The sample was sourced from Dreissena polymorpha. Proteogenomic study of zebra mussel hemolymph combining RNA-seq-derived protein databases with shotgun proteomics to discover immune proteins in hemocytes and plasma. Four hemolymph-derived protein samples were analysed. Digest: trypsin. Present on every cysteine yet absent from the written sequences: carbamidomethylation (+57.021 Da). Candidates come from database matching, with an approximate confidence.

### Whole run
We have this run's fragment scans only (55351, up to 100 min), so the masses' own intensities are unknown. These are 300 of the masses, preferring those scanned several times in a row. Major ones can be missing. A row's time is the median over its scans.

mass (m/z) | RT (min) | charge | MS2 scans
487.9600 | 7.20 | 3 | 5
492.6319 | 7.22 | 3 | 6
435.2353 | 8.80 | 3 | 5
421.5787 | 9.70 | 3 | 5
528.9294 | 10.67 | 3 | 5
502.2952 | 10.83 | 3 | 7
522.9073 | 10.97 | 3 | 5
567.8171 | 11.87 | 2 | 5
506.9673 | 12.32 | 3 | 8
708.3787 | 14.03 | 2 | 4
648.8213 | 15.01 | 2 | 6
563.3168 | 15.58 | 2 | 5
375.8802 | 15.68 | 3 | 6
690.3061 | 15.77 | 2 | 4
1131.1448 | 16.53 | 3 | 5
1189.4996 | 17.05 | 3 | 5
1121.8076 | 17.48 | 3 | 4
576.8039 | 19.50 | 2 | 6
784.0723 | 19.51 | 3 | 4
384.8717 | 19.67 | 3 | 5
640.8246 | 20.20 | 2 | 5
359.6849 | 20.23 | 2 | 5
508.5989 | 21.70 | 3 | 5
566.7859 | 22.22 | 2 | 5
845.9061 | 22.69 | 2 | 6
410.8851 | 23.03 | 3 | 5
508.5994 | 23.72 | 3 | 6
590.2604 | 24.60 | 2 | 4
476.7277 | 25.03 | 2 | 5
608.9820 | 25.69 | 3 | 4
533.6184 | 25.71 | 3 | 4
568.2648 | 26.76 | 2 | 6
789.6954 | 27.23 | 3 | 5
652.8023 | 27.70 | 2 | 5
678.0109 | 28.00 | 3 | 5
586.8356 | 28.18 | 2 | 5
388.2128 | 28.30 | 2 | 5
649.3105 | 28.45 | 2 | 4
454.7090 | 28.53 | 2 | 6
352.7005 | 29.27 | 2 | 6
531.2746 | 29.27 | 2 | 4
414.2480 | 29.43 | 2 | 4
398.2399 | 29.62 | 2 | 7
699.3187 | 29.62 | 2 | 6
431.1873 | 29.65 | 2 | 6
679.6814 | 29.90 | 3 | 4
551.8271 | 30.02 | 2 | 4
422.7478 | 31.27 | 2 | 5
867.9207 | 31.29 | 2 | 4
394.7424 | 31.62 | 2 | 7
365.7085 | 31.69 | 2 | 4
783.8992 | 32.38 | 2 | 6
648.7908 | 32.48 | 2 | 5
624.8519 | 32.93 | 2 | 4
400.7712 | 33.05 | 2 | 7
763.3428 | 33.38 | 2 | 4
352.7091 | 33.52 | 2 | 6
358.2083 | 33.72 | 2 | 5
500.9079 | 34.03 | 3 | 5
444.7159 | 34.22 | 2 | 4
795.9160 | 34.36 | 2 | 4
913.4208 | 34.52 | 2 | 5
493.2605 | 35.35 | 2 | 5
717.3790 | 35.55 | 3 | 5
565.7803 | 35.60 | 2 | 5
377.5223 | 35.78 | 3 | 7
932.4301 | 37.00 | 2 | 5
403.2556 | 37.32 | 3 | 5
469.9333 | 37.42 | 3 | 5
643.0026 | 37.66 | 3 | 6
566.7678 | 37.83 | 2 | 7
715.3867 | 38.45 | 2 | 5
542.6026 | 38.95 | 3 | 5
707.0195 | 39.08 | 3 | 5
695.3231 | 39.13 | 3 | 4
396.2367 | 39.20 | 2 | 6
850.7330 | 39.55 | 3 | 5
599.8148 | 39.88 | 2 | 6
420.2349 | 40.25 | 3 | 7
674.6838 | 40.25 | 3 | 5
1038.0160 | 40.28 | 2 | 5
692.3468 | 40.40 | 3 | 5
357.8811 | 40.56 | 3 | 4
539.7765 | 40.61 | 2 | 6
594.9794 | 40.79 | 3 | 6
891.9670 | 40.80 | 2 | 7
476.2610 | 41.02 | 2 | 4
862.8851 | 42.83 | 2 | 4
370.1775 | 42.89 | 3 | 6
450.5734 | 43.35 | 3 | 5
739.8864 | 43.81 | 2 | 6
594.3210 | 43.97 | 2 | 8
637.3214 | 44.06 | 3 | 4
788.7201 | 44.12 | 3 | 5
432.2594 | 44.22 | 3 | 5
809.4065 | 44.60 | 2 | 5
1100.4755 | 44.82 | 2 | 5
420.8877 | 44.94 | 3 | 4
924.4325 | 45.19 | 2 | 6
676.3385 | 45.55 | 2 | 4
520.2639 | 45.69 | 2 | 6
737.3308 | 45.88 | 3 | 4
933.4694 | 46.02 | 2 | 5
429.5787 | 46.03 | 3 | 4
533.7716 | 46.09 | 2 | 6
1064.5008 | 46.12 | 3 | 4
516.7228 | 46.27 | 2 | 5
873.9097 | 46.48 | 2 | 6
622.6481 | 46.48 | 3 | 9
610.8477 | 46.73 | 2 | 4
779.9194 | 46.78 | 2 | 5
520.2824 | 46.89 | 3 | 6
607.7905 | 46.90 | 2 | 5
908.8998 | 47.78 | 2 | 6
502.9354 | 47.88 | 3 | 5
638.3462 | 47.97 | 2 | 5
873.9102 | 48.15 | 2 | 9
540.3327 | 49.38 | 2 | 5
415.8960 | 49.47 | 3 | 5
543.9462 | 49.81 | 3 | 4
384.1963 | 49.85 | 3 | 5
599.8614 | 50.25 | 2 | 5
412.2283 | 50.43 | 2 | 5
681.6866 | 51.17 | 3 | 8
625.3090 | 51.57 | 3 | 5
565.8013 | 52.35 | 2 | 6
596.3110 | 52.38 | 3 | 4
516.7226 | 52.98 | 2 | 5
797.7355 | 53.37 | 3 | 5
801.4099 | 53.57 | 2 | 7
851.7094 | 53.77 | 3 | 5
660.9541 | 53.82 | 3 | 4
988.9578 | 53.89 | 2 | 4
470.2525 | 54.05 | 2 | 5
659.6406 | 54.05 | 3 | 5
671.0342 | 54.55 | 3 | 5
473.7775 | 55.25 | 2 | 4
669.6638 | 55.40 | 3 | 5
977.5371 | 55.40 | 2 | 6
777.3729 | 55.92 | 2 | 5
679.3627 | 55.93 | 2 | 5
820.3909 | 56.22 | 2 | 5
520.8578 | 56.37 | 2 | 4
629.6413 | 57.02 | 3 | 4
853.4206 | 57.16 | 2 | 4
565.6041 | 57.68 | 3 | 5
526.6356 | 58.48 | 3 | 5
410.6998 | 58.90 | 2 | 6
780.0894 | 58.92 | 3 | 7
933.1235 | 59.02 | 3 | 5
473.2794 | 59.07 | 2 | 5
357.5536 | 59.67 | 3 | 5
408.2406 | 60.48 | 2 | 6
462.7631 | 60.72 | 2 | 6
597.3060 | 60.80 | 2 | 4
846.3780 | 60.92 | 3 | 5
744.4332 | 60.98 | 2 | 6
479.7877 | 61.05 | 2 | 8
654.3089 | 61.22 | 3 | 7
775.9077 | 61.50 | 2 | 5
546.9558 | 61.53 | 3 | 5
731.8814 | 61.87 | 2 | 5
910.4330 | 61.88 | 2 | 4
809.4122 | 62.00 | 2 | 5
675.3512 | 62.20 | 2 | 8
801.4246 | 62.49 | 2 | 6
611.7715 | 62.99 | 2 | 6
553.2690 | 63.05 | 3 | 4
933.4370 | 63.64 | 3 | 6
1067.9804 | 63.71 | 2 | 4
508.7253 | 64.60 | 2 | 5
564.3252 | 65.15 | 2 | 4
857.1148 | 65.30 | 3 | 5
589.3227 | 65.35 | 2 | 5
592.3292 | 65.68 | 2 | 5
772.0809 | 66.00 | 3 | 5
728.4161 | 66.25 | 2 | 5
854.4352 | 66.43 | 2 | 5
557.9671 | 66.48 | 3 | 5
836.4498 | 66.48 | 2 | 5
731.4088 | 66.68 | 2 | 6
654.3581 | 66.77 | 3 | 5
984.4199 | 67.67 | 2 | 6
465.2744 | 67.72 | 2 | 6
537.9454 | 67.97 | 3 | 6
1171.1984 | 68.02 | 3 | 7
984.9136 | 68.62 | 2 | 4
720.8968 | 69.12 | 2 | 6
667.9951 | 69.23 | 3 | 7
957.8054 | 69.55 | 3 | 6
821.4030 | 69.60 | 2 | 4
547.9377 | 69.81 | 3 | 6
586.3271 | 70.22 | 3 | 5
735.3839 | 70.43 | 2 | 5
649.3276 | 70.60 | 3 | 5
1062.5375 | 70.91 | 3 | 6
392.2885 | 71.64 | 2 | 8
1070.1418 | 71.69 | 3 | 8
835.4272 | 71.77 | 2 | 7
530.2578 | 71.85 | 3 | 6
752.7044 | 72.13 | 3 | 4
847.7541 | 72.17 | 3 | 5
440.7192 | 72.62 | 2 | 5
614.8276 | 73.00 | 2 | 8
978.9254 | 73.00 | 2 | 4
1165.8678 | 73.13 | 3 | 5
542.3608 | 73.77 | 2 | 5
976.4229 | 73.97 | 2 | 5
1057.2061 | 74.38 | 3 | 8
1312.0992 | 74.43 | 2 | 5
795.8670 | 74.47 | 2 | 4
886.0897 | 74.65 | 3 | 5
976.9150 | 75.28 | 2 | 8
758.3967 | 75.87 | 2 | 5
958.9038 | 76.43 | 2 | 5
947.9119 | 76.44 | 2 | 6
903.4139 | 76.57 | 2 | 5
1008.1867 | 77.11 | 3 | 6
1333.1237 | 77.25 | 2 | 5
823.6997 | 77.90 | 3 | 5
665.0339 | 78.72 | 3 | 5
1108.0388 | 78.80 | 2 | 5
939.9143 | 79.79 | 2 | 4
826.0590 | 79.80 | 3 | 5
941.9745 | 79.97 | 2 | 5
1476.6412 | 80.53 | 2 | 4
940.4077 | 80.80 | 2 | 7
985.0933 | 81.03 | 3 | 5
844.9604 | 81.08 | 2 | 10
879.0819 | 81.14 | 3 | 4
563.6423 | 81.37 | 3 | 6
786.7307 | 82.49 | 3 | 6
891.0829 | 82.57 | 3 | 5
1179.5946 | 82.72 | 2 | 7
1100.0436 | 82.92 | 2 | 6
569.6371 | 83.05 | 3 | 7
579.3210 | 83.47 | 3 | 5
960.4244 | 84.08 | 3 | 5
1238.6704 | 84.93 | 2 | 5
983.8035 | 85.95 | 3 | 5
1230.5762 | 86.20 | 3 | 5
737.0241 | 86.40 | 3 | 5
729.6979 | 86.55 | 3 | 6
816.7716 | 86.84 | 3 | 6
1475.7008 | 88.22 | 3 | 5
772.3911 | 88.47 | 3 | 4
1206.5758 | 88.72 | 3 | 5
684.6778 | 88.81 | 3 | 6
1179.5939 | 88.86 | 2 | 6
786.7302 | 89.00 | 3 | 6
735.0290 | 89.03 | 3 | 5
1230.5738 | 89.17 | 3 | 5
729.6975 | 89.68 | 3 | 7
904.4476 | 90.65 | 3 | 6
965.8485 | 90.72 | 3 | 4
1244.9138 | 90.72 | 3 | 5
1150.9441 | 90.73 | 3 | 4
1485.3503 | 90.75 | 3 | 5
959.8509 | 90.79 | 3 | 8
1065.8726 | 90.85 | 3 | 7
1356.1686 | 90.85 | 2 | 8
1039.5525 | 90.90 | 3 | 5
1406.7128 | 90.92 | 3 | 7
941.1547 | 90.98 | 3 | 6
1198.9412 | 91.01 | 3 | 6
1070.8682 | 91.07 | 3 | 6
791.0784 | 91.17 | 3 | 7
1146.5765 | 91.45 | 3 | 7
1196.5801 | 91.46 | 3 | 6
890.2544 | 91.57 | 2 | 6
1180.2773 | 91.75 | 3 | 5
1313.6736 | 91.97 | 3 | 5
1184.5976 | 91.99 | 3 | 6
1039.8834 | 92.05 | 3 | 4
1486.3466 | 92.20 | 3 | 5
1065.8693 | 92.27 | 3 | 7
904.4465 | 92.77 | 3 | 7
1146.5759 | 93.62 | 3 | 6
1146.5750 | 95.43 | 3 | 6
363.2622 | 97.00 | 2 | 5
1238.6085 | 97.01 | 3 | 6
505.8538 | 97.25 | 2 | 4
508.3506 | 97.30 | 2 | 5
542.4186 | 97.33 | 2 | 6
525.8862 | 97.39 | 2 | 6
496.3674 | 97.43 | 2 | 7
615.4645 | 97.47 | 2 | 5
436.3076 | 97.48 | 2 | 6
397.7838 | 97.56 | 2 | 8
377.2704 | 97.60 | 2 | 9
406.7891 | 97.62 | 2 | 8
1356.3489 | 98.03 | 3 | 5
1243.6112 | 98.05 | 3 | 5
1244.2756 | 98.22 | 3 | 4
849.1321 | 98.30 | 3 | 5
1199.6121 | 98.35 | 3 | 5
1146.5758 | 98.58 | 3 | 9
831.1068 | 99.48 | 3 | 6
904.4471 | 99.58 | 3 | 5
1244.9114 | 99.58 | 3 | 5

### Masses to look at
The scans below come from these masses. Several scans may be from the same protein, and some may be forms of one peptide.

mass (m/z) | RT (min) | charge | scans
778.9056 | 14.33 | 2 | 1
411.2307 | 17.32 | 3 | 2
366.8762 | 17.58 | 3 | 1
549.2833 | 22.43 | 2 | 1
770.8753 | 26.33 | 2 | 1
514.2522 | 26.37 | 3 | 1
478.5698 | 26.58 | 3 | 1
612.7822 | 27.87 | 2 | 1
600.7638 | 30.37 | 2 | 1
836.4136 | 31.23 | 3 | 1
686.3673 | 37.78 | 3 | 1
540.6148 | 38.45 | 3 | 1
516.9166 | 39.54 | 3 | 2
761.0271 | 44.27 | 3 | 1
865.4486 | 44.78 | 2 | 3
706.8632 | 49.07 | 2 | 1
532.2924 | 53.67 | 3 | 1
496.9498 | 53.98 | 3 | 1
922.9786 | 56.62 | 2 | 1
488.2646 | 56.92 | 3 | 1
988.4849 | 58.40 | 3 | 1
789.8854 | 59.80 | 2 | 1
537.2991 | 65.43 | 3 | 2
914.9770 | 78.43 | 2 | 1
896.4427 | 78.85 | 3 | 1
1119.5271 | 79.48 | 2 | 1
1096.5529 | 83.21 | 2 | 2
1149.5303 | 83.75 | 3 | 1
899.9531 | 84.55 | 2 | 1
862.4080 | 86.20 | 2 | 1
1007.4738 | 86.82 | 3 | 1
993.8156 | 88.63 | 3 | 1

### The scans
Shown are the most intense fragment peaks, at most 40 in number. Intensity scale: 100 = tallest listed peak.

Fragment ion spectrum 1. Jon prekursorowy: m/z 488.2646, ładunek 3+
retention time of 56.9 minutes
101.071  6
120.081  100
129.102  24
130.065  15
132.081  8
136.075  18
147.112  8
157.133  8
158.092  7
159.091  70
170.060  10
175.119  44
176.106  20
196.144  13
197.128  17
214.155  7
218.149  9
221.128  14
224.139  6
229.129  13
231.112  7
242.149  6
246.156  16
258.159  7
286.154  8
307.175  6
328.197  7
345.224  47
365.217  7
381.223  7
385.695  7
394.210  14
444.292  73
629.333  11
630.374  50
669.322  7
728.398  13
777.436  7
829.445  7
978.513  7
Fragment assignments: 175.119 -> y1 +R, 246.156 -> y2 +A, 345.224 -> y3 +V, 444.292 -> y4 +V, 630.374 -> y5 +W, 777.436 -> y6 +F, 978.513 -> y8 +NS, 242.149 -> b2 +QL, 158.092 -> y1-17, 229.129 -> y2-17, 328.197 -> y3-17, 307.175 -> y5-17(2+), 224.139 -> b2-18, 669.322 -> b6-17, 101.071 -> a1, 214.155 -> a2, 258.159 -> WV-28 internal, 286.154 -> WV internal, 120.081 -> imm(F), 159.091 -> imm(W)
Putative peptide: QLDKNSFWVVAR
Posterior probability: 99%
Runners-up: none close

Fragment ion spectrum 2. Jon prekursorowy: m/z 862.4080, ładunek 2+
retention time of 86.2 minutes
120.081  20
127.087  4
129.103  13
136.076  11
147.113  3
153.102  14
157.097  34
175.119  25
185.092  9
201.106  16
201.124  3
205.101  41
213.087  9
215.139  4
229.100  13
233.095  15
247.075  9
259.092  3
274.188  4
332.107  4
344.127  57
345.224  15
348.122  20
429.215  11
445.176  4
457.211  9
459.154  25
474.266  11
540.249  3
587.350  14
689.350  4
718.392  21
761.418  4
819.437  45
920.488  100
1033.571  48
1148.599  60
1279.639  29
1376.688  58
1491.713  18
Fragment assignments: 175.119 -> y1 +R, 274.188 -> y2 +V, 345.224 -> y3 +A, 474.266 -> y4 +E, 587.350 -> y5 +L, 718.392 -> y6 +M, 819.437 -> y7 +T, 920.488 -> y8 +T, 1033.571 -> y9 +I, 1148.599 -> y10 +D, 1279.639 -> y11 +M, 1376.688 -> y12 +P, 1491.713 -> y13 +D, 233.095 -> b2 +TM, 348.122 -> b3 +D, 445.176 -> b4 +P, 205.101 -> a2, 185.092 -> DP-28 internal, 201.106 -> PM-28 internal, 213.087 -> DP internal, 215.139 -> IT internal, 229.100 -> PM internal, 247.075 -> MD internal, 344.127 -> MDP internal, 457.211 -> PMDI internal, 459.154 -> DPMD internal
Putative peptide: TMDPMDITTMLEAVR
Posterior probability: 99%
Runners-up: none close

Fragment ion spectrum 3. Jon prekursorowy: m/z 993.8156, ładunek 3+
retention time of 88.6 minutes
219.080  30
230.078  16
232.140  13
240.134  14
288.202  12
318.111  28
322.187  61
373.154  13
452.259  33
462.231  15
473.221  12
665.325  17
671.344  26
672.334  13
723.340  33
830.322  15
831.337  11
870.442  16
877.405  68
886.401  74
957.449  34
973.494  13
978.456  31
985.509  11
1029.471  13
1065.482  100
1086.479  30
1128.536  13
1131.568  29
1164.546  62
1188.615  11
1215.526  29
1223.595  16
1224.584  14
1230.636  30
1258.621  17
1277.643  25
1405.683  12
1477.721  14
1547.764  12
Fragment assignments: 322.187 -> y2 +FR, 665.325 -> y5 +DLD, 877.405 -> y7 +PD, 978.456 -> y8 +T, 1065.482 -> y9 +S, 1164.546 -> y10 +V, 1277.643 -> y11 +L, 230.078 -> b2 +DN, 830.322 -> b7, 723.340 -> y13-17(2+), 373.154 -> PM[Oxidation]Q internal
Putative peptide: DNEPM[Oxidation]QVACIQLVNALVSTPDDLDFR selected as M+3
Posterior probability: 85%
Runners-up: none close

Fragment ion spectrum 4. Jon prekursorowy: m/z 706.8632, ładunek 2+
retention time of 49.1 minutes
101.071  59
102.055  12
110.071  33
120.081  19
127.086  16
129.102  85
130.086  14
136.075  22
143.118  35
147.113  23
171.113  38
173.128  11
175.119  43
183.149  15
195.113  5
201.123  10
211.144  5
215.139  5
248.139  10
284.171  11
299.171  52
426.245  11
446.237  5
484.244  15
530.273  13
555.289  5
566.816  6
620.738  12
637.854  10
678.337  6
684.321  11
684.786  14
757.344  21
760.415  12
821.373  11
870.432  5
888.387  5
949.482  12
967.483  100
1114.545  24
Fragment assignments: 147.113 -> y1 +K, 284.171 -> y2 +H, 426.245 -> y4 +AA, 555.289 -> y5 +E, 757.344 -> y7 +SD, 870.432 -> y8 +I, 967.483 -> y9 +P, 484.244 -> y9(2+), 1114.545 -> y10 +F, 171.113 -> b2 +GL, 299.171 -> b3 +Q, 446.237 -> b4 +F, 129.102 -> y1-18, 130.086 -> y1-17, 949.482 -> y9-18, 143.118 -> a2, 173.128 -> IS-28 internal, 183.149 -> PI-28 internal, 201.123 -> IS internal, 211.144 -> PI internal, 101.071 -> imm(Q), 102.055 -> imm(E), 110.071 -> imm(H), 120.081 -> imm(F)
Putative peptide: GLQFPISDEAAHK
Posterior probability: 99%
Runners-up: none close

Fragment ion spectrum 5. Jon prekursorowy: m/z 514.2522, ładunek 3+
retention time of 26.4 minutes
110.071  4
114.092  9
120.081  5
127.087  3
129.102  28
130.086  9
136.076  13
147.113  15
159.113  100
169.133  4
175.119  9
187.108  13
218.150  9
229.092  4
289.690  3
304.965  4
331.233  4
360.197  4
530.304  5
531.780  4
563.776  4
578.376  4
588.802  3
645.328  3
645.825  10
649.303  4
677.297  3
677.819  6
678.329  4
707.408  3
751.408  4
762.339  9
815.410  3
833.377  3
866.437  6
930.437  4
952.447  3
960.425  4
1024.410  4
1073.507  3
Fragment assignments: 147.113 -> y1 +K, 218.150 -> y2 +A, 331.233 -> y3 +L, 815.410 -> y7, 930.437 -> y8 +D, 563.776 -> y10(2+) +PV, 649.303 -> y13(2+) +GGG, 677.819 -> y14(2+) +G, 187.108 -> b2 +SV, 129.102 -> y1-18, 130.086 -> y1-17, 751.408 -> y7-64, 866.437 -> y8-64, 531.780 -> y10-64(2+), 645.825 -> y14-64(2+), 159.113 -> a2, 229.092 -> GGGG internal, 110.071 -> imm(H)
Putative peptide: SVGGGGPVDHM[Oxidation]AELAK
Posterior probability: 99%
Runners-up: none close

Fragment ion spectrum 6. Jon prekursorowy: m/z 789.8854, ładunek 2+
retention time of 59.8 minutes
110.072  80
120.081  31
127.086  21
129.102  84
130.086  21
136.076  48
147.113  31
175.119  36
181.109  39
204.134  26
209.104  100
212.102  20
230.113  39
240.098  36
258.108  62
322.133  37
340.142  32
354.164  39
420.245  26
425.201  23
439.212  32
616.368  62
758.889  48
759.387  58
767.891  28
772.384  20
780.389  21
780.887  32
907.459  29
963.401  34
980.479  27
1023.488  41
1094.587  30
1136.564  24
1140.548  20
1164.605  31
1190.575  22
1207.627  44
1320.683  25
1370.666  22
Fragment assignments: 147.113 -> y1 +K, 420.245 -> y4 +TAT, 616.368 -> y6 +PV, 1140.548 -> y10, 1370.666 -> y12 +MV, 209.104 -> b2 +HA, 340.142 -> b3 +M, 439.212 -> b4 +V, 963.401 -> b8, 129.102 -> y1-18, 130.086 -> y1-17, 322.133 -> b3-18, 181.109 -> a2, 780.887 -> precursor-18(2+), 110.072 -> imm(H), 120.081 -> imm(F)
Putative peptide: HAMVFFDDPVTATK
Posterior probability: 90%
Runners-up: none close

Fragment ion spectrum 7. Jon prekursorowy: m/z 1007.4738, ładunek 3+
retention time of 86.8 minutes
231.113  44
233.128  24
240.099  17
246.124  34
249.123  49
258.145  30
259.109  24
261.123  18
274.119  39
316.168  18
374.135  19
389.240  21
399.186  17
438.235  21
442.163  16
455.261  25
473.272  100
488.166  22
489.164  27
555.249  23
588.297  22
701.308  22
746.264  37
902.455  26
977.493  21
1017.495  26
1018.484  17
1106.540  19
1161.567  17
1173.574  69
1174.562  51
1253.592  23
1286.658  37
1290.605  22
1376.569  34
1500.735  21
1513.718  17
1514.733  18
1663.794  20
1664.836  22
Fragment assignments: 473.272 -> y4, 588.297 -> y5 +D, 902.455 -> y8 +KAD, 1017.495 -> y9 +D, 1173.574 -> y11 +GV, 1286.658 -> y12 +I, 1500.735 -> y14 +DV, 1663.794 -> y15 +Y, 258.145 -> y2-17, 455.261 -> y4-18, 259.109 -> b2-18, 374.135 -> b3-18, 489.164 -> b4-18, 746.264 -> b6-18, 249.123 -> a2, 316.168 -> MLA internal, 442.163 -> YYD internal
Putative peptide: EFDDQEMLALYYDVIGVDKADDPTQK selected as M+2
Posterior probability: 90%
Runners-up: none close

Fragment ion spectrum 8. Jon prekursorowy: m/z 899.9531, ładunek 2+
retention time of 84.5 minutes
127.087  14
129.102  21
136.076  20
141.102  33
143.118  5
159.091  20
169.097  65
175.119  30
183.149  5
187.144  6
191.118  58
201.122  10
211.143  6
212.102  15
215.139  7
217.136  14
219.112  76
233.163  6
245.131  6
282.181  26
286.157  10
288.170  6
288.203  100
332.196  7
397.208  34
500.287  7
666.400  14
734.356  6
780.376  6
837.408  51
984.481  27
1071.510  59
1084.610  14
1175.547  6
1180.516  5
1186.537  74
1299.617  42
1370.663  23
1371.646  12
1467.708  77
Fragment assignments: 175.119 -> y1 +R, 288.203 -> y2 +L, 837.408 -> y7, 984.481 -> y8 +F, 1071.510 -> y9 +S, 1186.537 -> y10 +D, 1299.617 -> y11 +I, 1370.663 -> y12 +A, 1467.708 -> y13 +P, 734.356 -> y13(2+), 219.112 -> b2 +AF, 332.196 -> b3 +L, 500.287 -> b5 +PA, 191.118 -> a2, 141.102 -> PA-28 internal, 169.097 -> PA internal, 183.149 -> LP-28 internal, 211.143 -> LP internal, 282.181 -> LPA internal, 397.208 -> PAID internal
Putative peptide: AFLPAIDSFGFETDLR
Posterior probability: 99%
Runners-up: none close

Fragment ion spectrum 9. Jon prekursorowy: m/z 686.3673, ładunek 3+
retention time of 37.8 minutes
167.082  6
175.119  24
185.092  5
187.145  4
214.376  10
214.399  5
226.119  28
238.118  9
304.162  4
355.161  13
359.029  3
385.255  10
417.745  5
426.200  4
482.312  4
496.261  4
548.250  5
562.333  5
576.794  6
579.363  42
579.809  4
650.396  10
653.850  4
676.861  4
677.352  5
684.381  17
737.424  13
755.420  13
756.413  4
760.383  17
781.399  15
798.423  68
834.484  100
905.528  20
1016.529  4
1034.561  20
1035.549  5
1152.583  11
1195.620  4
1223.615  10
Fragment assignments: 175.119 -> y1 +R, 385.255 -> y3 +PI, 482.312 -> y4 +P, 579.363 -> y5 +P, 650.396 -> y6 +A, 737.424 -> y7 +S, 834.484 -> y8 +P, 417.745 -> y8(2+), 905.528 -> y9 +A, 1034.561 -> y10 +E, 684.381 -> b5, 798.423 -> b6 +N, 1152.583 -> b9 +PQE, 576.794 -> b9(2+), 1223.615 -> b10 +A, 562.333 -> y5-17, 781.399 -> b6-17, 1195.620 -> a10, 167.082 -> PS-18 internal, 185.092 -> PS internal, 226.119 -> PQ internal, 355.161 -> PQE internal, 426.200 -> PQEA internal
Putative peptide: RK[Carbamyl]NIENPQEAPSAPPPIR
Posterior probability: 85%
Runners-up: none close

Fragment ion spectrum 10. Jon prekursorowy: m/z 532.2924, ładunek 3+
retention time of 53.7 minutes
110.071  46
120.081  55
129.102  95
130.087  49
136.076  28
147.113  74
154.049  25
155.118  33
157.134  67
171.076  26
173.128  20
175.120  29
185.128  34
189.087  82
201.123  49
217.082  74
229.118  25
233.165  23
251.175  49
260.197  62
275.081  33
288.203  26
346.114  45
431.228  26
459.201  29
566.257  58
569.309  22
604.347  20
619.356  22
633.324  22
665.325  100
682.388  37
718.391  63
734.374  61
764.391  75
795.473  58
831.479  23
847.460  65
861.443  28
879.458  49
Fragment assignments: 147.113 -> y1 +K, 260.197 -> y2 +L, 604.347 -> y5 +CAI, 718.391 -> y6 +N, 831.479 -> y7 +I, 185.128 -> b2 +LA, 566.257 -> b5 +DHE, 665.325 -> b6 +V, 764.391 -> b7 +V, 129.102 -> y1-18, 130.087 -> y1-17, 157.134 -> a2, 459.201 -> INCA internal, 110.071 -> imm(H)
Putative peptide: LADHEVVINCAILK
Posterior probability: 99%
Runners-up: none close

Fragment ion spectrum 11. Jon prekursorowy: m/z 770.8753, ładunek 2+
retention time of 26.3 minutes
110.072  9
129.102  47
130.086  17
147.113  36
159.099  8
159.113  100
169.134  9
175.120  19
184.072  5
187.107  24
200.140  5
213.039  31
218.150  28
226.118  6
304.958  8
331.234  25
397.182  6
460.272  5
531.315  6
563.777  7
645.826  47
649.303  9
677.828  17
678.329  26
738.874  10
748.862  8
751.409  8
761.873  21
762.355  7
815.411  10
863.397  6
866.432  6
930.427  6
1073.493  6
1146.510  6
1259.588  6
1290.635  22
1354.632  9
Same neutral mass as scan 5, in a different charge state and at about the same time. Shared peaks include scan 5's y1, y2, y3, y7, y8, y10(2+), y13(2+) and y14(2+).
Fragment assignments: 147.113 -> y1 +K, 218.150 -> y2 +A, 331.234 -> y3 +L, 460.272 -> y4 +E, 531.315 -> y5 +A, 815.411 -> y7 +HM[Oxidation], 930.427 -> y8 +D, 563.777 -> y10(2+) +PV, 649.303 -> y13(2+) +GGG, 1354.632 -> y14 +G, 677.828 -> y14(2+), 187.107 -> b2 +SV, 863.397 -> b10, 129.102 -> y1-18, 130.086 -> y1-17, 200.140 -> y2-18, 751.409 -> y7-64, 866.432 -> y8-64, 1290.635 -> y14-64, 645.826 -> y14-64(2+), 226.118 -> b3-18, 397.182 -> b6-18, 1146.510 -> b13-64, 159.113 -> a2, 738.874 -> precursor-64(2+), 761.873 -> precursor-18(2+), 762.355 -> precursor-17(2+), 110.072 -> imm(H), 678.329 -> y14(2+) isotope
Putative peptide: SVGGGGPVDHM[Oxidation]AELAK
Posterior probability: 99%
Runners-up: none close

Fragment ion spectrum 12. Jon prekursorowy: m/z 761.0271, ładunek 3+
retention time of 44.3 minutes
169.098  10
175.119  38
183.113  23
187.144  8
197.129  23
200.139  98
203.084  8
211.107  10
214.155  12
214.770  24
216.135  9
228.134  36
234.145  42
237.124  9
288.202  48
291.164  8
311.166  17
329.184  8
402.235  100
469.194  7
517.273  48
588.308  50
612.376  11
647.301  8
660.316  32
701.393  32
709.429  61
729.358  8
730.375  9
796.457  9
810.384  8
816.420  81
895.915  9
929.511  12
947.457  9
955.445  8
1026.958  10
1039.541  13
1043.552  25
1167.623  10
Fragment assignments: 234.145 -> y2 +SK, 402.235 -> y4 +PA, 612.376 -> y6 +PL, 709.429 -> y7 +P, 796.457 -> y8 +S, 1039.541 -> y10 +NE, 1167.623 -> y11 +K, 1026.958 -> y18(2+), 228.134 -> b2 +NL, 329.184 -> b3 +T, 216.135 -> y2-18, 211.107 -> b2-17, 311.166 -> b3-18, 200.139 -> a2, 169.098 -> PA internal
Putative peptide: NLTYCCDSVKNESPPLPASK selected as M+1
Posterior probability: 90%
Runners-up: none close

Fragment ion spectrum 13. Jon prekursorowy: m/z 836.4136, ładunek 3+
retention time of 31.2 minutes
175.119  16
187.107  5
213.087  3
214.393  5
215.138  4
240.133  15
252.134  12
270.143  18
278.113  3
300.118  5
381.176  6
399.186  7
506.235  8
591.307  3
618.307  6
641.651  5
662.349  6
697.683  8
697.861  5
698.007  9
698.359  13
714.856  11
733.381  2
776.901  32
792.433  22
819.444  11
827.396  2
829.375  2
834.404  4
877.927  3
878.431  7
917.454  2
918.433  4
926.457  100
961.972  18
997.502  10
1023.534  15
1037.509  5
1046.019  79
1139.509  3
Fragment assignments: 175.119 -> y1 +R, 1023.534 -> y12, 662.349 -> y15(2+) +SGR, 697.861 -> y16(2+) +A, 733.381 -> y17(2+) +A, 776.901 -> y18(2+) +S, 834.404 -> y19(2+) +D, 877.927 -> y20(2+) +S, 926.457 -> y21(2+) +P, 961.972 -> y22(2+) +A, 997.502 -> y23(2+) +A, 187.107 -> b2 +VS, 1046.019 -> b24(2+), 917.454 -> y21-18(2+), 270.143 -> b3-18, 399.186 -> b4-18, 1037.509 -> b24-17(2+), 240.133 -> PAA internal, 300.118 -> PSD internal
Putative peptide: VSTEPAAPSDSAASGRPPAGGGVANAGR
Posterior probability: 90%
Runners-up: none close

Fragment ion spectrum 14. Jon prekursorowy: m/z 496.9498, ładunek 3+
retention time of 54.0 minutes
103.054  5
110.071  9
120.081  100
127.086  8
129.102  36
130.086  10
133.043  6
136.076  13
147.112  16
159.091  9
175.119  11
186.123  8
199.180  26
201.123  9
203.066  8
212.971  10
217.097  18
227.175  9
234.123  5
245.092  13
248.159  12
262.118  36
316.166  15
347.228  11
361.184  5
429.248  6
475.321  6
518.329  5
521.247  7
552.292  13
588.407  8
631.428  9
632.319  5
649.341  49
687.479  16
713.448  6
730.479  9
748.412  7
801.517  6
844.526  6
Fragment assignments: 147.112 -> y1 +K, 552.292 -> y5, 649.341 -> y6 +P, 748.412 -> y7 +V, 227.175 -> b2 +LL, 129.102 -> y1-18, 130.086 -> y1-17, 632.319 -> y6-17, 199.180 -> a2, 110.071 -> imm(H), 133.043 -> imm(C(cam))
Putative peptide: LLAAVCLVPPNGHK
Posterior probability: 90%
Runners-up: none close

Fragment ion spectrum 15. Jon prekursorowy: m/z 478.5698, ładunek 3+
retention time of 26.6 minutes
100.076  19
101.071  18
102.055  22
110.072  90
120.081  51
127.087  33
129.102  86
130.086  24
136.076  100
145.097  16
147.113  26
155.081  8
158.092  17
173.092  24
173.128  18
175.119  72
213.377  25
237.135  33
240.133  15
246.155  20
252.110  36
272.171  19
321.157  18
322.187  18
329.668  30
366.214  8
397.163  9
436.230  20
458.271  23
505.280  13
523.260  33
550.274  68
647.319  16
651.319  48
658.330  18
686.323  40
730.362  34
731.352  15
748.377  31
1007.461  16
Fragment assignments: 175.119 -> y1 +R, 322.187 -> y2 +F, 436.230 -> y3 +N, 550.274 -> y4 +N, 651.319 -> y5 +T, 748.377 -> y6 +P, 173.092 -> b2 +AT, 523.260 -> b5 +VHN, 686.323 -> b6 +Y, 158.092 -> y1-17, 730.362 -> y6-18, 731.352 -> y6-17, 1007.461 -> y8-18, 155.081 -> b2-18, 145.097 -> a2, 658.330 -> a6, 237.135 -> VH internal, 252.110 -> HN internal, 110.072 -> imm(H), 120.081 -> imm(F), 136.076 -> imm(Y)
Putative peptide: ATVHNYPTNNFR
Posterior probability: 99%
Runners-up: none close

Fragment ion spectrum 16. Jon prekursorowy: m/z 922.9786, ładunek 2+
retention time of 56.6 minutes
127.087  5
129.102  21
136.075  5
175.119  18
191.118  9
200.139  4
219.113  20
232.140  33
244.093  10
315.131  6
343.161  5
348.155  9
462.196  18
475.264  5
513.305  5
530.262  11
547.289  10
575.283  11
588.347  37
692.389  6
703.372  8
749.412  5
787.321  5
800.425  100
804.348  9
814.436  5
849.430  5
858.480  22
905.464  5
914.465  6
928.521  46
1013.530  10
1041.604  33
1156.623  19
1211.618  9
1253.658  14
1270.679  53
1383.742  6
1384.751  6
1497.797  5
Fragment assignments: 175.119 -> y1 +R, 475.264 -> y4 +VNS, 588.347 -> y5 +L, 703.372 -> y6 +D, 800.425 -> y7 +P, 928.521 -> y8 +K, 1041.604 -> y9 +I, 1156.623 -> y10 +D, 1270.679 -> y11 +N, 1383.742 -> y12 +I, 692.389 -> y12(2+), 1497.797 -> y13 +N, 749.412 -> y13(2+), 219.113 -> b2 +FA, 348.155 -> b3 +E, 462.196 -> b4 +N, 575.283 -> b5 +I, 804.348 -> b7 +ND, 1253.658 -> y11-17, 787.321 -> b7-17, 191.118 -> a2, 547.289 -> a5, 914.465 -> precursor-17(2+), 244.093 -> EN internal, 315.131 -> AEN internal, 343.161 -> IND internal, 1384.751 -> y12 isotope
Putative peptide: FAENINDIKPDLVNSR
Posterior probability: 99%
Runners-up: none close

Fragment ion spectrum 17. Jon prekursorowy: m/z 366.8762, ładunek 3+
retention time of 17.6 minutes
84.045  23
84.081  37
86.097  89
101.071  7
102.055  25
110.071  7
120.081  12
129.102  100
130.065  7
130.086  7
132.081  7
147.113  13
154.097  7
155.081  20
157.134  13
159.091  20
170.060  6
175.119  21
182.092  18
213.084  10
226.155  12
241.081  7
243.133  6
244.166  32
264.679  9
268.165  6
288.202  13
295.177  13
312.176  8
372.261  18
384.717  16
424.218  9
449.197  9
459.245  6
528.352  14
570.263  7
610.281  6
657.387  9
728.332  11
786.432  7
Fragment assignments: 147.113 -> y1 +K, 244.166 -> y2 +P, 372.261 -> y3 +K, 528.352 -> y5 +GV, 264.679 -> y5(2+), 657.387 -> y6 +E, 786.432 -> y7 +E, 129.102 -> y1-18, 130.086 -> y1-17, 226.155 -> y2-18, 384.717 -> y7-18(2+), 182.092 -> b2-18, 295.177 -> b3-18, 424.218 -> b4-18, 610.281 -> b6-18, 101.071 -> a1, 243.133 -> IE internal, 84.045 -> imm(E-18), 84.081 -> imm(K-17), 86.097 -> imm(L/I), 102.055 -> imm(E)
Putative peptide: QAIEEGVKPK
Posterior probability: 99%
Runners-up: none close

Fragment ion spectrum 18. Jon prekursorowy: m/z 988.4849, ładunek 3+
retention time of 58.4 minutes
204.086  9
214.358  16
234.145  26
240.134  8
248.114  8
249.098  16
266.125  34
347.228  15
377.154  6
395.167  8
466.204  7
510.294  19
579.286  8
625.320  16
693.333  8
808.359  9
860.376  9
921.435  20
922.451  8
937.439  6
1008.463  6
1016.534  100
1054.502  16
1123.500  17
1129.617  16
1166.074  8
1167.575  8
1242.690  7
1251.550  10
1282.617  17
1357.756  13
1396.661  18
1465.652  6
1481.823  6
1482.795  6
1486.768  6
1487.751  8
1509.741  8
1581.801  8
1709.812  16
Fragment assignments: 1016.534 -> y9, 1129.617 -> y10 +L, 1242.690 -> y11 +I, 1486.768 -> y13 +ED, 1166.074 -> y21(2+), 240.134 -> b3 +APA, 860.376 -> b16(2+)
Putative peptide: APAMLM[Oxidation]PHESTVGHEDILPSNEIITSR selected as M+2
Posterior probability: 55%
Runners-up: APAM[Oxidation]LMPHESTVGHEDILPSNEIITSR selected as M+2 (confidence 35%)

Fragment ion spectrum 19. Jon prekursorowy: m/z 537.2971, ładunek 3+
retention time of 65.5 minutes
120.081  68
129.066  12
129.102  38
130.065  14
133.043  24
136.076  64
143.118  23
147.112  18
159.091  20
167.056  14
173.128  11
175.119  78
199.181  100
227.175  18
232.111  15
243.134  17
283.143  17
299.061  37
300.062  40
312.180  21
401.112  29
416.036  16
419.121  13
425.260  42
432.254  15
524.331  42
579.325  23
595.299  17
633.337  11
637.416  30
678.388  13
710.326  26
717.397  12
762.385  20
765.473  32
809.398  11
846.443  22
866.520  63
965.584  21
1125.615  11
Fragment assignments: 175.119 -> y1 +R, 312.180 -> y2 +H, 425.260 -> y3 +L, 524.331 -> y4 +V, 637.416 -> y5 +I, 765.473 -> y6 +Q, 866.520 -> y7 +T, 965.584 -> y8 +V, 1125.615 -> y9 +C, 227.175 -> b2 +LI, 199.181 -> a2, 243.134 -> IE internal, 401.112 -> EEC-18 internal, 419.121 -> EEC internal, 133.043 -> imm(C(cam))
Putative peptide: LIEECVTQIVLHR
Posterior probability: 99%
Runners-up: none close

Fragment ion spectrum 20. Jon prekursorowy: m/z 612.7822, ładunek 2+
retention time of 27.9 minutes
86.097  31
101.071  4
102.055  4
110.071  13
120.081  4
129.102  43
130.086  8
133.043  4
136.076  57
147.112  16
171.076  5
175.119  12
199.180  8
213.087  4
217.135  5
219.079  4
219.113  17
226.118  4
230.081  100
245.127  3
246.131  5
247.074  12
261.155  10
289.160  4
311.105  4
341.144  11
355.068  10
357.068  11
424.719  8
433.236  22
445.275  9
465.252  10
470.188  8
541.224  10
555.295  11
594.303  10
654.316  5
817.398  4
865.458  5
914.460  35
Fragment assignments: 147.112 -> y1 +K, 261.155 -> y2 +N, 445.275 -> y4 +AL, 817.398 -> y7 +DQE, 914.460 -> y8 +P, 311.105 -> b2 +YM[Oxidation], 129.102 -> y1-18, 130.086 -> y1-17, 341.144 -> PDQ internal, 470.188 -> PDQE internal, 541.224 -> PDQEA internal, 86.097 -> imm(L/I), 101.071 -> imm(Q), 102.055 -> imm(E), 136.076 -> imm(Y)
Putative peptide: YM[Oxidation]PDQEALNK
Posterior probability: 99%
Runners-up: none close

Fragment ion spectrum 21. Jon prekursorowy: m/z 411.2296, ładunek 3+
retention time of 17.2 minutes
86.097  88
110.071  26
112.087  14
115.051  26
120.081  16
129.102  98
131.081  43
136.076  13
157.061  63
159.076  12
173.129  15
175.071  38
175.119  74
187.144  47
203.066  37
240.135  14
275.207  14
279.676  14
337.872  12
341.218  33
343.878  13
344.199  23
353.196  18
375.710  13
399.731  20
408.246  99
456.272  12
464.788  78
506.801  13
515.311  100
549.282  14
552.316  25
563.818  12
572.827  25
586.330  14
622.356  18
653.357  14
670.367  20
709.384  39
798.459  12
Fragment assignments: 175.119 -> y1 +R, 279.676 -> y4(2+) +NLR, 344.199 -> y5(2+) +E, 408.246 -> y6(2+) +K, 464.788 -> y7(2+) +L, 515.311 -> y8(2+) +T, 343.878 -> y8(3+), 572.827 -> y9(2+) +D, 203.066 -> b2 +SD, 670.367 -> y5-17, 798.459 -> y6-17, 399.731 -> y6-17(2+), 456.272 -> y7-17(2+), 506.801 -> y8-17(2+), 563.818 -> y9-18(2+), 175.071 -> a2, 86.097 -> imm(L/I), 112.087 -> imm(R-17)
Putative peptide: SDTLKENLRR
Posterior probability: 99%
Runners-up: none close

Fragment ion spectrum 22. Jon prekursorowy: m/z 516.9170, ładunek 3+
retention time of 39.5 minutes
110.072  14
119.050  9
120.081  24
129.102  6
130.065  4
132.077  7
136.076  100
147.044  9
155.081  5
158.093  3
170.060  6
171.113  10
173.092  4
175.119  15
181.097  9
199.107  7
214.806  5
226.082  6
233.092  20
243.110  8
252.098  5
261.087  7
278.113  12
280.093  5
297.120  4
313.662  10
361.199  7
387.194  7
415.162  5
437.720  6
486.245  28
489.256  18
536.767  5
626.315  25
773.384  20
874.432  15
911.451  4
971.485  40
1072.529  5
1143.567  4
Fragment assignments: 175.119 -> y1 +R, 361.199 -> y2 +W, 489.256 -> y3 +Q, 626.315 -> y4 +H, 313.662 -> y4(2+), 773.384 -> y5 +F, 387.194 -> y5(2+), 874.432 -> y6 +T, 437.720 -> y6(2+), 971.485 -> y7 +P, 486.245 -> y7(2+), 1072.529 -> y8 +T, 536.767 -> y8(2+), 1143.567 -> y9 +A, 278.113 -> b2 +YN, 158.093 -> y1-17, 261.087 -> b2-17, 155.081 -> AT-18 internal, 171.113 -> TP-28 internal, 173.092 -> AT internal, 181.097 -> TP-18 internal, 199.107 -> TP internal, 243.110 -> NQ internal, 110.072 -> imm(H), 120.081 -> imm(F), 136.076 -> imm(Y)
Putative peptide: YNQATPTFHQWR
Posterior probability: 99%
Runners-up: none close

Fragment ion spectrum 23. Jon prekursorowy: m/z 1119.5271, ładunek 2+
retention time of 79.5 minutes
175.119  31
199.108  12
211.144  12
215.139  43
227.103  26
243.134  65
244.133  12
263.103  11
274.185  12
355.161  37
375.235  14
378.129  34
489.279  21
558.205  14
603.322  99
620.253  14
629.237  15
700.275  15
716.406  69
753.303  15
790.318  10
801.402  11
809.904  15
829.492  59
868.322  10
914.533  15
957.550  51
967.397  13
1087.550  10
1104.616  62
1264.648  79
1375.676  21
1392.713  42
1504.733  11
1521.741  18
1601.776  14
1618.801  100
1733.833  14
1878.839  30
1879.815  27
Fragment assignments: 175.119 -> y1 +R, 274.185 -> y2 +V, 375.235 -> y3 +T, 489.279 -> y4 +N, 603.322 -> y5 +N, 716.406 -> y6 +I, 829.492 -> y7 +L, 957.550 -> y8 +Q, 1104.616 -> y9 +F, 1264.648 -> y10 +C, 1392.713 -> y11 +Q, 1521.741 -> y12 +E, 1618.801 -> y13 +P, 809.904 -> y13(2+), 1733.833 -> y14 +D, 243.134 -> b2 +IE, 620.253 -> b5 +FDD, 1375.676 -> y11-17, 1504.733 -> y12-17, 1601.776 -> y13-17, 215.139 -> a2, 199.108 -> PE-28 internal, 227.103 -> PE internal, 263.103 -> FD internal, 355.161 -> PEQ internal, 378.129 -> FDD internal, 790.318 -> PEQCFQ internal
Putative peptide: IEFDDPEQCFQLINNTVR
Posterior probability: 99%
Runners-up: none close

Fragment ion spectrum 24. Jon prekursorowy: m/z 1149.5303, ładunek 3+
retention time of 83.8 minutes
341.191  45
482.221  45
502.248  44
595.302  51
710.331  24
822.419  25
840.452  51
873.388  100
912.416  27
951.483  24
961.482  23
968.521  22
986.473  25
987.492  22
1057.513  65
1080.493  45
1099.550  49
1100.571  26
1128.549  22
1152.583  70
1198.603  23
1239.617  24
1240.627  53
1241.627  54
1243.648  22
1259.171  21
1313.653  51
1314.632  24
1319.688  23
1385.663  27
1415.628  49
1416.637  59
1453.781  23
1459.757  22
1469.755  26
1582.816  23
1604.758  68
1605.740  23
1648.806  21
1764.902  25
Fragment assignments: 341.191 -> y3 +HGK, 840.452 -> y8, 968.521 -> y9 +Q, 1099.550 -> y10 +M, 1198.603 -> y11 +V, 1313.653 -> y12 +D, 1604.758 -> y14 +YQ, 951.483 -> y9-17
Putative peptide: CPTGIQSGDLNM[Oxidation]TYSSIYQDVMQATDIVHGK selected as M+1
Posterior probability: 55%
Runners-up: none close

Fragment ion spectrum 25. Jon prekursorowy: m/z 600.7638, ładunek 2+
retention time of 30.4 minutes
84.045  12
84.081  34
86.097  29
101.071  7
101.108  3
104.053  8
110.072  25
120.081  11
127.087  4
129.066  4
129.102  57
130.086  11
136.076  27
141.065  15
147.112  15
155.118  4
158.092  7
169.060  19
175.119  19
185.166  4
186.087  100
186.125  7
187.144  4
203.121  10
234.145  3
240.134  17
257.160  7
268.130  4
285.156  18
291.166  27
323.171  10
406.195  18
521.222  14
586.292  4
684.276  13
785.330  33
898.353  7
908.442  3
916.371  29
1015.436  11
Fragment assignments: 147.112 -> y1 +K, 234.145 -> y2 +S, 291.166 -> y3 +G, 406.195 -> y4 +D, 521.222 -> y5 +D, 785.330 -> y7 +TY, 916.371 -> y8 +M, 1015.436 -> y9 +V, 186.087 -> b2 +AN, 285.156 -> b3 +V, 129.102 -> y1-18, 130.086 -> y1-17, 898.353 -> y8-18, 169.060 -> b2-17, 268.130 -> b3-17, 158.092 -> a2, 257.160 -> a3, 84.081 -> imm(K-17), 101.108 -> imm(K), 104.053 -> imm(M), 136.076 -> imm(Y)
Putative peptide: ANVMTYDDGSK
Posterior probability: 99%
Runners-up: none close

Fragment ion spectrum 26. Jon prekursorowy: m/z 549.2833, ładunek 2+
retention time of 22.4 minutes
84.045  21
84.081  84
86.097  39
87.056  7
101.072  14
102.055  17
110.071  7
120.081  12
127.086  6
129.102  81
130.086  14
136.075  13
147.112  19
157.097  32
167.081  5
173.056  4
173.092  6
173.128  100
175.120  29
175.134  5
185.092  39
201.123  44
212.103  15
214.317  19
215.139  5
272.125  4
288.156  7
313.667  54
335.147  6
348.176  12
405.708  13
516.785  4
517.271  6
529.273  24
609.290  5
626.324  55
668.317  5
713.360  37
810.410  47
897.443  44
Fragment assignments: 175.120 -> y1 +R, 529.273 -> y4 +PQE, 626.324 -> y5 +P, 313.667 -> y5(2+), 713.360 -> y6 +S, 810.410 -> y7 +P, 405.708 -> y7(2+), 897.443 -> y8 +S, 201.123 -> b2 +TV, 288.156 -> b3 +S, 609.290 -> y5-17, 348.176 -> y6-18(2+), 173.128 -> a2, 157.097 -> SP-28 internal, 167.081 -> SP-18 internal, 185.092 -> SP internal, 272.125 -> SPS internal, 84.045 -> imm(E-18), 101.072 -> imm(Q), 102.055 -> imm(E)
Putative peptide: TVSPSPPQER
Posterior probability: 99%
Runners-up: none close

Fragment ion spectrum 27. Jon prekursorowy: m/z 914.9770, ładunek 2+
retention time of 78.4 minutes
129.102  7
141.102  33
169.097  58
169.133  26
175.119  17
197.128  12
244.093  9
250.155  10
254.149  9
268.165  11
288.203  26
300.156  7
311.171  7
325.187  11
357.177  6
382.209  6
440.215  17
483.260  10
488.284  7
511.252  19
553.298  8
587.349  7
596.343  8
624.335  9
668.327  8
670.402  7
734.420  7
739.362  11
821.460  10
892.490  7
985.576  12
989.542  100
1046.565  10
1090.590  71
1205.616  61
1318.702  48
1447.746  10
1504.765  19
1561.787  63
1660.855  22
Fragment assignments: 175.119 -> y1 +R, 288.203 -> y2 +L, 488.284 -> y4 +AE, 587.349 -> y5 +V, 734.420 -> y6 +F, 821.460 -> y7 +S, 892.490 -> y8 +A, 989.542 -> y9 +P, 1090.590 -> y10 +T, 1205.616 -> y11 +D, 1318.702 -> y12 +L, 1447.746 -> y13 +E, 1504.765 -> y14 +G, 1561.787 -> y15 +G, 1660.855 -> y16 +V, 169.097 -> b2 +AP, 268.165 -> b3 +V, 325.187 -> b4 +G, 382.209 -> b5 +G, 511.252 -> b6 +E, 624.335 -> b7 +L, 739.362 -> b8 +D, 250.155 -> b3-18, 141.102 -> a2, 483.260 -> a6, 596.343 -> a7, 169.133 -> PV-28 internal, 197.128 -> PV internal, 244.093 -> GGE internal, 254.149 -> PVG internal, 300.156 -> GEL internal, 311.171 -> PVGG internal, 357.177 -> GGEL internal, 440.215 -> PVGGE internal, 553.298 -> PVGGEL internal
Putative peptide: APVGGELDTPASFVAELR
Posterior probability: 99%
Runners-up: none close

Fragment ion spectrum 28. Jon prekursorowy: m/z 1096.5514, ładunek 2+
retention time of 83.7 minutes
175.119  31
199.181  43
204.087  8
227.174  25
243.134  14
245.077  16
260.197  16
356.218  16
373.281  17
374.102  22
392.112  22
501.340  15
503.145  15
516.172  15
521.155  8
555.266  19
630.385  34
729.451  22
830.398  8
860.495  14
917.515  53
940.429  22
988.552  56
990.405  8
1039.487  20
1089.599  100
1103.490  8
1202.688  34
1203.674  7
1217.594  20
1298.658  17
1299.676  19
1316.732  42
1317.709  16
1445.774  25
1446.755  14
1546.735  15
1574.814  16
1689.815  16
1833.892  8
Fragment assignments: 260.197 -> y2 +LK, 373.281 -> y3 +L, 501.340 -> y4 +Q, 630.385 -> y5 +E, 729.451 -> y6 +V, 860.495 -> y7 +M, 917.515 -> y8 +G, 988.552 -> y9 +A, 1089.599 -> y10 +T, 1202.688 -> y11 +L, 1316.732 -> y12 +N, 1445.774 -> y13 +E, 1574.814 -> y14 +E, 227.174 -> b2 +II, 356.218 -> b3 +E, 990.405 -> b8, 1103.490 -> b9 +L, 199.181 -> a2, 243.134 -> IE internal, 245.077 -> DE internal, 374.102 -> EM[Oxidation]D-18 internal, 392.112 -> EM[Oxidation]D internal, 521.155 -> EM[Oxidation]DE internal
Putative peptide: IIEM[Oxidation]DEENLTAGMVEQLLK
Posterior probability: 90%
Runners-up: none close

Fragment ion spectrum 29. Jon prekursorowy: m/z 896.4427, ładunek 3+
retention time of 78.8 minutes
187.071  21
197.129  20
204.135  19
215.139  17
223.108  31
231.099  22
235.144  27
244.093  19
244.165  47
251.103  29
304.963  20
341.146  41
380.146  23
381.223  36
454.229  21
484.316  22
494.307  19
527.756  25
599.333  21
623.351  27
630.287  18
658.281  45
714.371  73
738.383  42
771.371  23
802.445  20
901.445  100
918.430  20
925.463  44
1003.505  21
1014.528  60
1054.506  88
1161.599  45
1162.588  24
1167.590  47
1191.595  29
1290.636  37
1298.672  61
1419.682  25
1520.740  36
Fragment assignments: 244.165 -> y2 +PK, 381.223 -> y3 +H, 494.307 -> y4 +L, 623.351 -> y5 +E, 738.383 -> y6 +D, 901.445 -> y7 +Y, 1014.528 -> y8 +L, 1161.599 -> y9 +F, 1290.636 -> y10 +E, 1419.682 -> y11 +E, 1520.740 -> y12 +T, 484.316 -> b4, 599.333 -> b5 +D, 714.371 -> b6 +D, 925.463 -> b8 +PN, 1054.506 -> b9 +E, 527.756 -> b9(2+), 1167.590 -> b10 +L, 454.229 -> b8-18(2+), 197.129 -> LT-18 internal, 215.139 -> LT internal, 231.099 -> TE internal, 244.093 -> NE internal, 341.146 -> PNE internal
Putative peptide: KLEIDDPNELTEEFLYDELHPK
Posterior probability: 99%
Runners-up: none close

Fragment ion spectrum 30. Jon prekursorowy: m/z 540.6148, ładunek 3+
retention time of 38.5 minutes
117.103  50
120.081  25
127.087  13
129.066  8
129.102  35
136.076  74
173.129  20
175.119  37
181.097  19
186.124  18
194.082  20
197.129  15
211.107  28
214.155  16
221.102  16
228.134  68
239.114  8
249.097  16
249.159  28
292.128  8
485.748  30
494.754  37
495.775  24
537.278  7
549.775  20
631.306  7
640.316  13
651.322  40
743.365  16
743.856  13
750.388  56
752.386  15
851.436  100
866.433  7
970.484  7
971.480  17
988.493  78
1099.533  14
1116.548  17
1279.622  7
Fragment assignments: 175.119 -> y1 +R, 537.278 -> y4 +NTF, 651.322 -> y5 +N, 750.388 -> y6 +V, 851.436 -> y7 +T, 988.493 -> y8 +H, 494.754 -> y8(2+), 1116.548 -> y9 +Q, 1279.622 -> y10 +Y, 640.316 -> y10(2+), 228.134 -> b2 +VQ, 970.484 -> y8-18, 971.480 -> y8-17, 485.748 -> y8-18(2+), 1099.533 -> y9-17, 549.775 -> y9-18(2+), 631.306 -> y10-18(2+), 211.107 -> b2-17, 221.102 -> HT-18 internal, 239.114 -> HT internal, 292.128 -> YQ internal, 120.081 -> imm(F), 136.076 -> imm(Y)
Putative peptide: VQIYQHTVNNTFR
Posterior probability: 99%
Runners-up: none close

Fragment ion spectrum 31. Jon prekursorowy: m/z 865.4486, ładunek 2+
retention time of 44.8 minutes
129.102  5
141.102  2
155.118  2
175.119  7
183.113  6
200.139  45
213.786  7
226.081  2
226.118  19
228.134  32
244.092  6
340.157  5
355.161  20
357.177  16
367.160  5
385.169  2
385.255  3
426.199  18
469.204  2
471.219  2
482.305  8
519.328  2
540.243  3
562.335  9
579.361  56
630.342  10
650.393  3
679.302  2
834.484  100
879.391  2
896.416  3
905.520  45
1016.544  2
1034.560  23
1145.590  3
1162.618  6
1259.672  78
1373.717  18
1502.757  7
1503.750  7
Compared with scan 9, this peptide measures about 327.20 Da lighter. The peaks in common include that scan's y1, y3, y4, y5, y6, y8, y9 and y10. Shifted by that mass: that scan's b5 to 357.177 (b3 here), b6 to 471.219 (b4 here), b10 to 896.416 (b8 here).
Fragment assignments: 175.119 -> y1 +R, 385.255 -> y3 +PI, 482.305 -> y4 +P, 579.361 -> y5 +P, 650.393 -> y6 +A, 834.484 -> y8 +PS, 905.520 -> y9 +A, 1034.560 -> y10 +E, 1162.618 -> y11 +Q, 1259.672 -> y12 +P, 630.342 -> y12(2+), 1373.717 -> y13 +N, 1502.757 -> y14 +E, 228.134 -> b2 +NI, 357.177 -> b3 +E, 471.219 -> b4 +N, 896.416 -> b8, 562.335 -> y5-17, 1016.544 -> y10-18, 1145.590 -> y11-17, 679.302 -> b6-17, 879.391 -> b8-17, 200.139 -> a2, 226.081 -> EN-18 internal, 226.118 -> PQ internal, 244.092 -> EN internal, 355.161 -> PQE internal, 385.169 -> EAPS internal, 426.199 -> PQEA internal, 469.204 -> ENPQ internal, 1503.750 -> y14 isotope
Putative peptide: NIENPQEAPSAPPPIR
Posterior probability: 99%
Runners-up: none close

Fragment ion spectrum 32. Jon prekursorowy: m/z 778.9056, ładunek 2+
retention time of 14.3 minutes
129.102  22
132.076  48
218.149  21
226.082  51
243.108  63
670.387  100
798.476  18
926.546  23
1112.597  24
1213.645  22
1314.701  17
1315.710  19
Fragment assignments: 218.149 -> y2 +AK, 670.387 -> y6, 798.476 -> y7 +K, 926.546 -> y9 +GA, 1112.597 -> y11 +GE, 1213.645 -> y12 +T, 1314.701 -> y13 +T, 243.108 -> b2 +NQ, 129.102 -> y1-18, 226.082 -> b2-17, 1315.710 -> y13 isotope
Putative peptide: NQTTGEGAKPLNQAK
Posterior probability: 99%
Runners-up: none close

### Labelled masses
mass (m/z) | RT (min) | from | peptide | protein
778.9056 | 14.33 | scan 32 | NQTTGEGAKPLNQAK | RRM domain-containing protein (A0A9D4H975)
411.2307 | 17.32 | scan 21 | SDTLKENLRR | Cytosolic purine 5'-nucleotidase (A0A9D4IW24)
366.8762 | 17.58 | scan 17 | QAIEEGVKPK | RRM domain-containing protein (A0A9D4H975)
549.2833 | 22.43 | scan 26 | TVSPSPPQER | WH1 domain-containing protein (A0A9D4KVA4)
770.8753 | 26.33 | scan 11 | SVGGGGPVDHM[Oxidation]AELAK | WH1 domain-containing protein (A0A9D4KVA4)
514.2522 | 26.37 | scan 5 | SVGGGGPVDHM[Oxidation]AELAK | WH1 domain-containing protein (A0A9D4KVA4)
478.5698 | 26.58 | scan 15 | ATVHNYPTNNFR | RRM domain-containing protein (A0A9D4H975)
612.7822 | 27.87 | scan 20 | YM[Oxidation]PDQEALNK | Diaphanous (A0A9D4KIK3)
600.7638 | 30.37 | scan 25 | ANVMTYDDGSK | WH1 domain-containing protein (A0A9D4KVA4)
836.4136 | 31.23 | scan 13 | VSTEPAAPSDSAASGRPPAGGGVANAGR | WH1 domain-containing protein (A0A9D4KVA4)
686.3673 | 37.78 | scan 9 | RK[Carbamyl]NIENPQEAPSAPPPIR | WH1 domain-containing protein (A0A9D4KVA4)
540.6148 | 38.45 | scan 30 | VQIYQHTVNNTFR | WH1 domain-containing protein (A0A9D4KVA4)
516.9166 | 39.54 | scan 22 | YNQATPTFHQWR | WH1 domain-containing protein (A0A9D4KVA4)
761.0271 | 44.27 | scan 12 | NLTYCCDSVKNESPPLPASK selected as M+1 | Diaphanous (A0A9D4KIK3)
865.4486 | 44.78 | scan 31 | NIENPQEAPSAPPPIR | WH1 domain-containing protein (A0A9D4KVA4)
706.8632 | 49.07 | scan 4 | GLQFPISDEAAHK | ADF-H domain-containing protein (A0A9D4K0W8)
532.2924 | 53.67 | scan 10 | LADHEVVINCAILK | WH1 domain-containing protein (A0A9D4KVA4)
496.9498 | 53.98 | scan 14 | LLAAVCLVPPNGHK | Diaphanous (A0A9D4KIK3)
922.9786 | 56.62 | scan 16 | FAENINDIKPDLVNSR | Diaphanous (A0A9D4KIK3)
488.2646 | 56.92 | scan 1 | QLDKNSFWVVAR | Diaphanous (A0A9D4KIK3)
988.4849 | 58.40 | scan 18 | APAMLM[Oxidation]PHESTVGHEDILPSNEIITSR selected as M+2 (site uncertain) | Cytosolic purine 5'-nucleotidase (A0A9D4IW24)
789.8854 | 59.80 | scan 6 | HAMVFFDDPVTATK | RRM domain-containing protein (A0A9D4H975)
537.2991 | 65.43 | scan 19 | LIEECVTQIVLHR | Diaphanous (A0A9D4KIK3)
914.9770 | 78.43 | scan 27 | APVGGELDTPASFVAELR | Diaphanous (A0A9D4KIK3)
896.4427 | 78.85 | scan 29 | KLEIDDPNELTEEFLYDELHPK | ADF-H domain-containing protein (A0A9D4K0W8)
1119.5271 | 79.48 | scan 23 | IEFDDPEQCFQLINNTVR | Diaphanous (A0A9D4KIK3)
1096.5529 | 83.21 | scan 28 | IIEM[Oxidation]DEENLTAGMVEQLLK | Diaphanous (A0A9D4KIK3)
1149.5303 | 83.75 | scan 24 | CPTGIQSGDLNM[Oxidation]TYSSIYQDVMQATDIVHGK selected as M+1 (uncertain) | Cytosolic purine 5'-nucleotidase (A0A9D4IW24), if the peptide is right
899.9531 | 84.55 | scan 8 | AFLPAIDSFGFETDLR | Uncharacterized protein (A0A9D4HKH0)
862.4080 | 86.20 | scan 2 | TMDPMDITTMLEAVR | Diaphanous (A0A9D4KIK3)
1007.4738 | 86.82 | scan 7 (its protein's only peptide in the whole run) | EFDDQEMLALYYDVIGVDKADDPTQK selected as M+2 | ATP synthase F(0) complex subunit e, mitochondrial (A0A9D4LCJ4) (rests on one peptide)
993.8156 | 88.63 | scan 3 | DNEPM[Oxidation]QVACIQLVNALVSTPDDLDFR selected as M+3 | Diaphanous (A0A9D4KIK3)

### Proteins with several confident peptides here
- Scans 1, 2, 3, 12, 14, 16, 19, 20, 23, 27 and 28: 11 peptides of Diaphanous (DPMN_113377, A0A9D4KIK3). These scans cover residues 29-46, 88-107, 383-411, 440-465, 519-536, 567-579, 829-840, 911-939 and 979-994 of its 1213 residues.
- Scans 4 and 29: 2 peptides of ADF-H domain-containing protein (DPMN_129831, A0A9D4K0W8). These scans cover residues 79-91 and 385-406 of its 433 residues.
- Scans 5, 9, 10, 11, 13, 22, 25, 26, 30 and 31: 9 peptides of WH1 domain-containing protein (DPMN_088848, A0A9D4KVA4). These scans cover residues 11-21, 35-47, 53-66, 70-81, 268-311 and 316-343 of its 469 residues.
- Scans 6, 15, 17 and 32: 4 peptides of RRM domain-containing protein (DPMN_105258, A0A9D4H975). These scans cover residues 130-154, 241-252 and 342-355 of its 575 residues.
- Scans 18 and 21: 2 peptides of Cytosolic purine 5'-nucleotidase (DPMN_164379, A0A9D4IW24). These scans cover residues 348-374 and 402-411 of its 434 residues. Scan 24 may belong here too.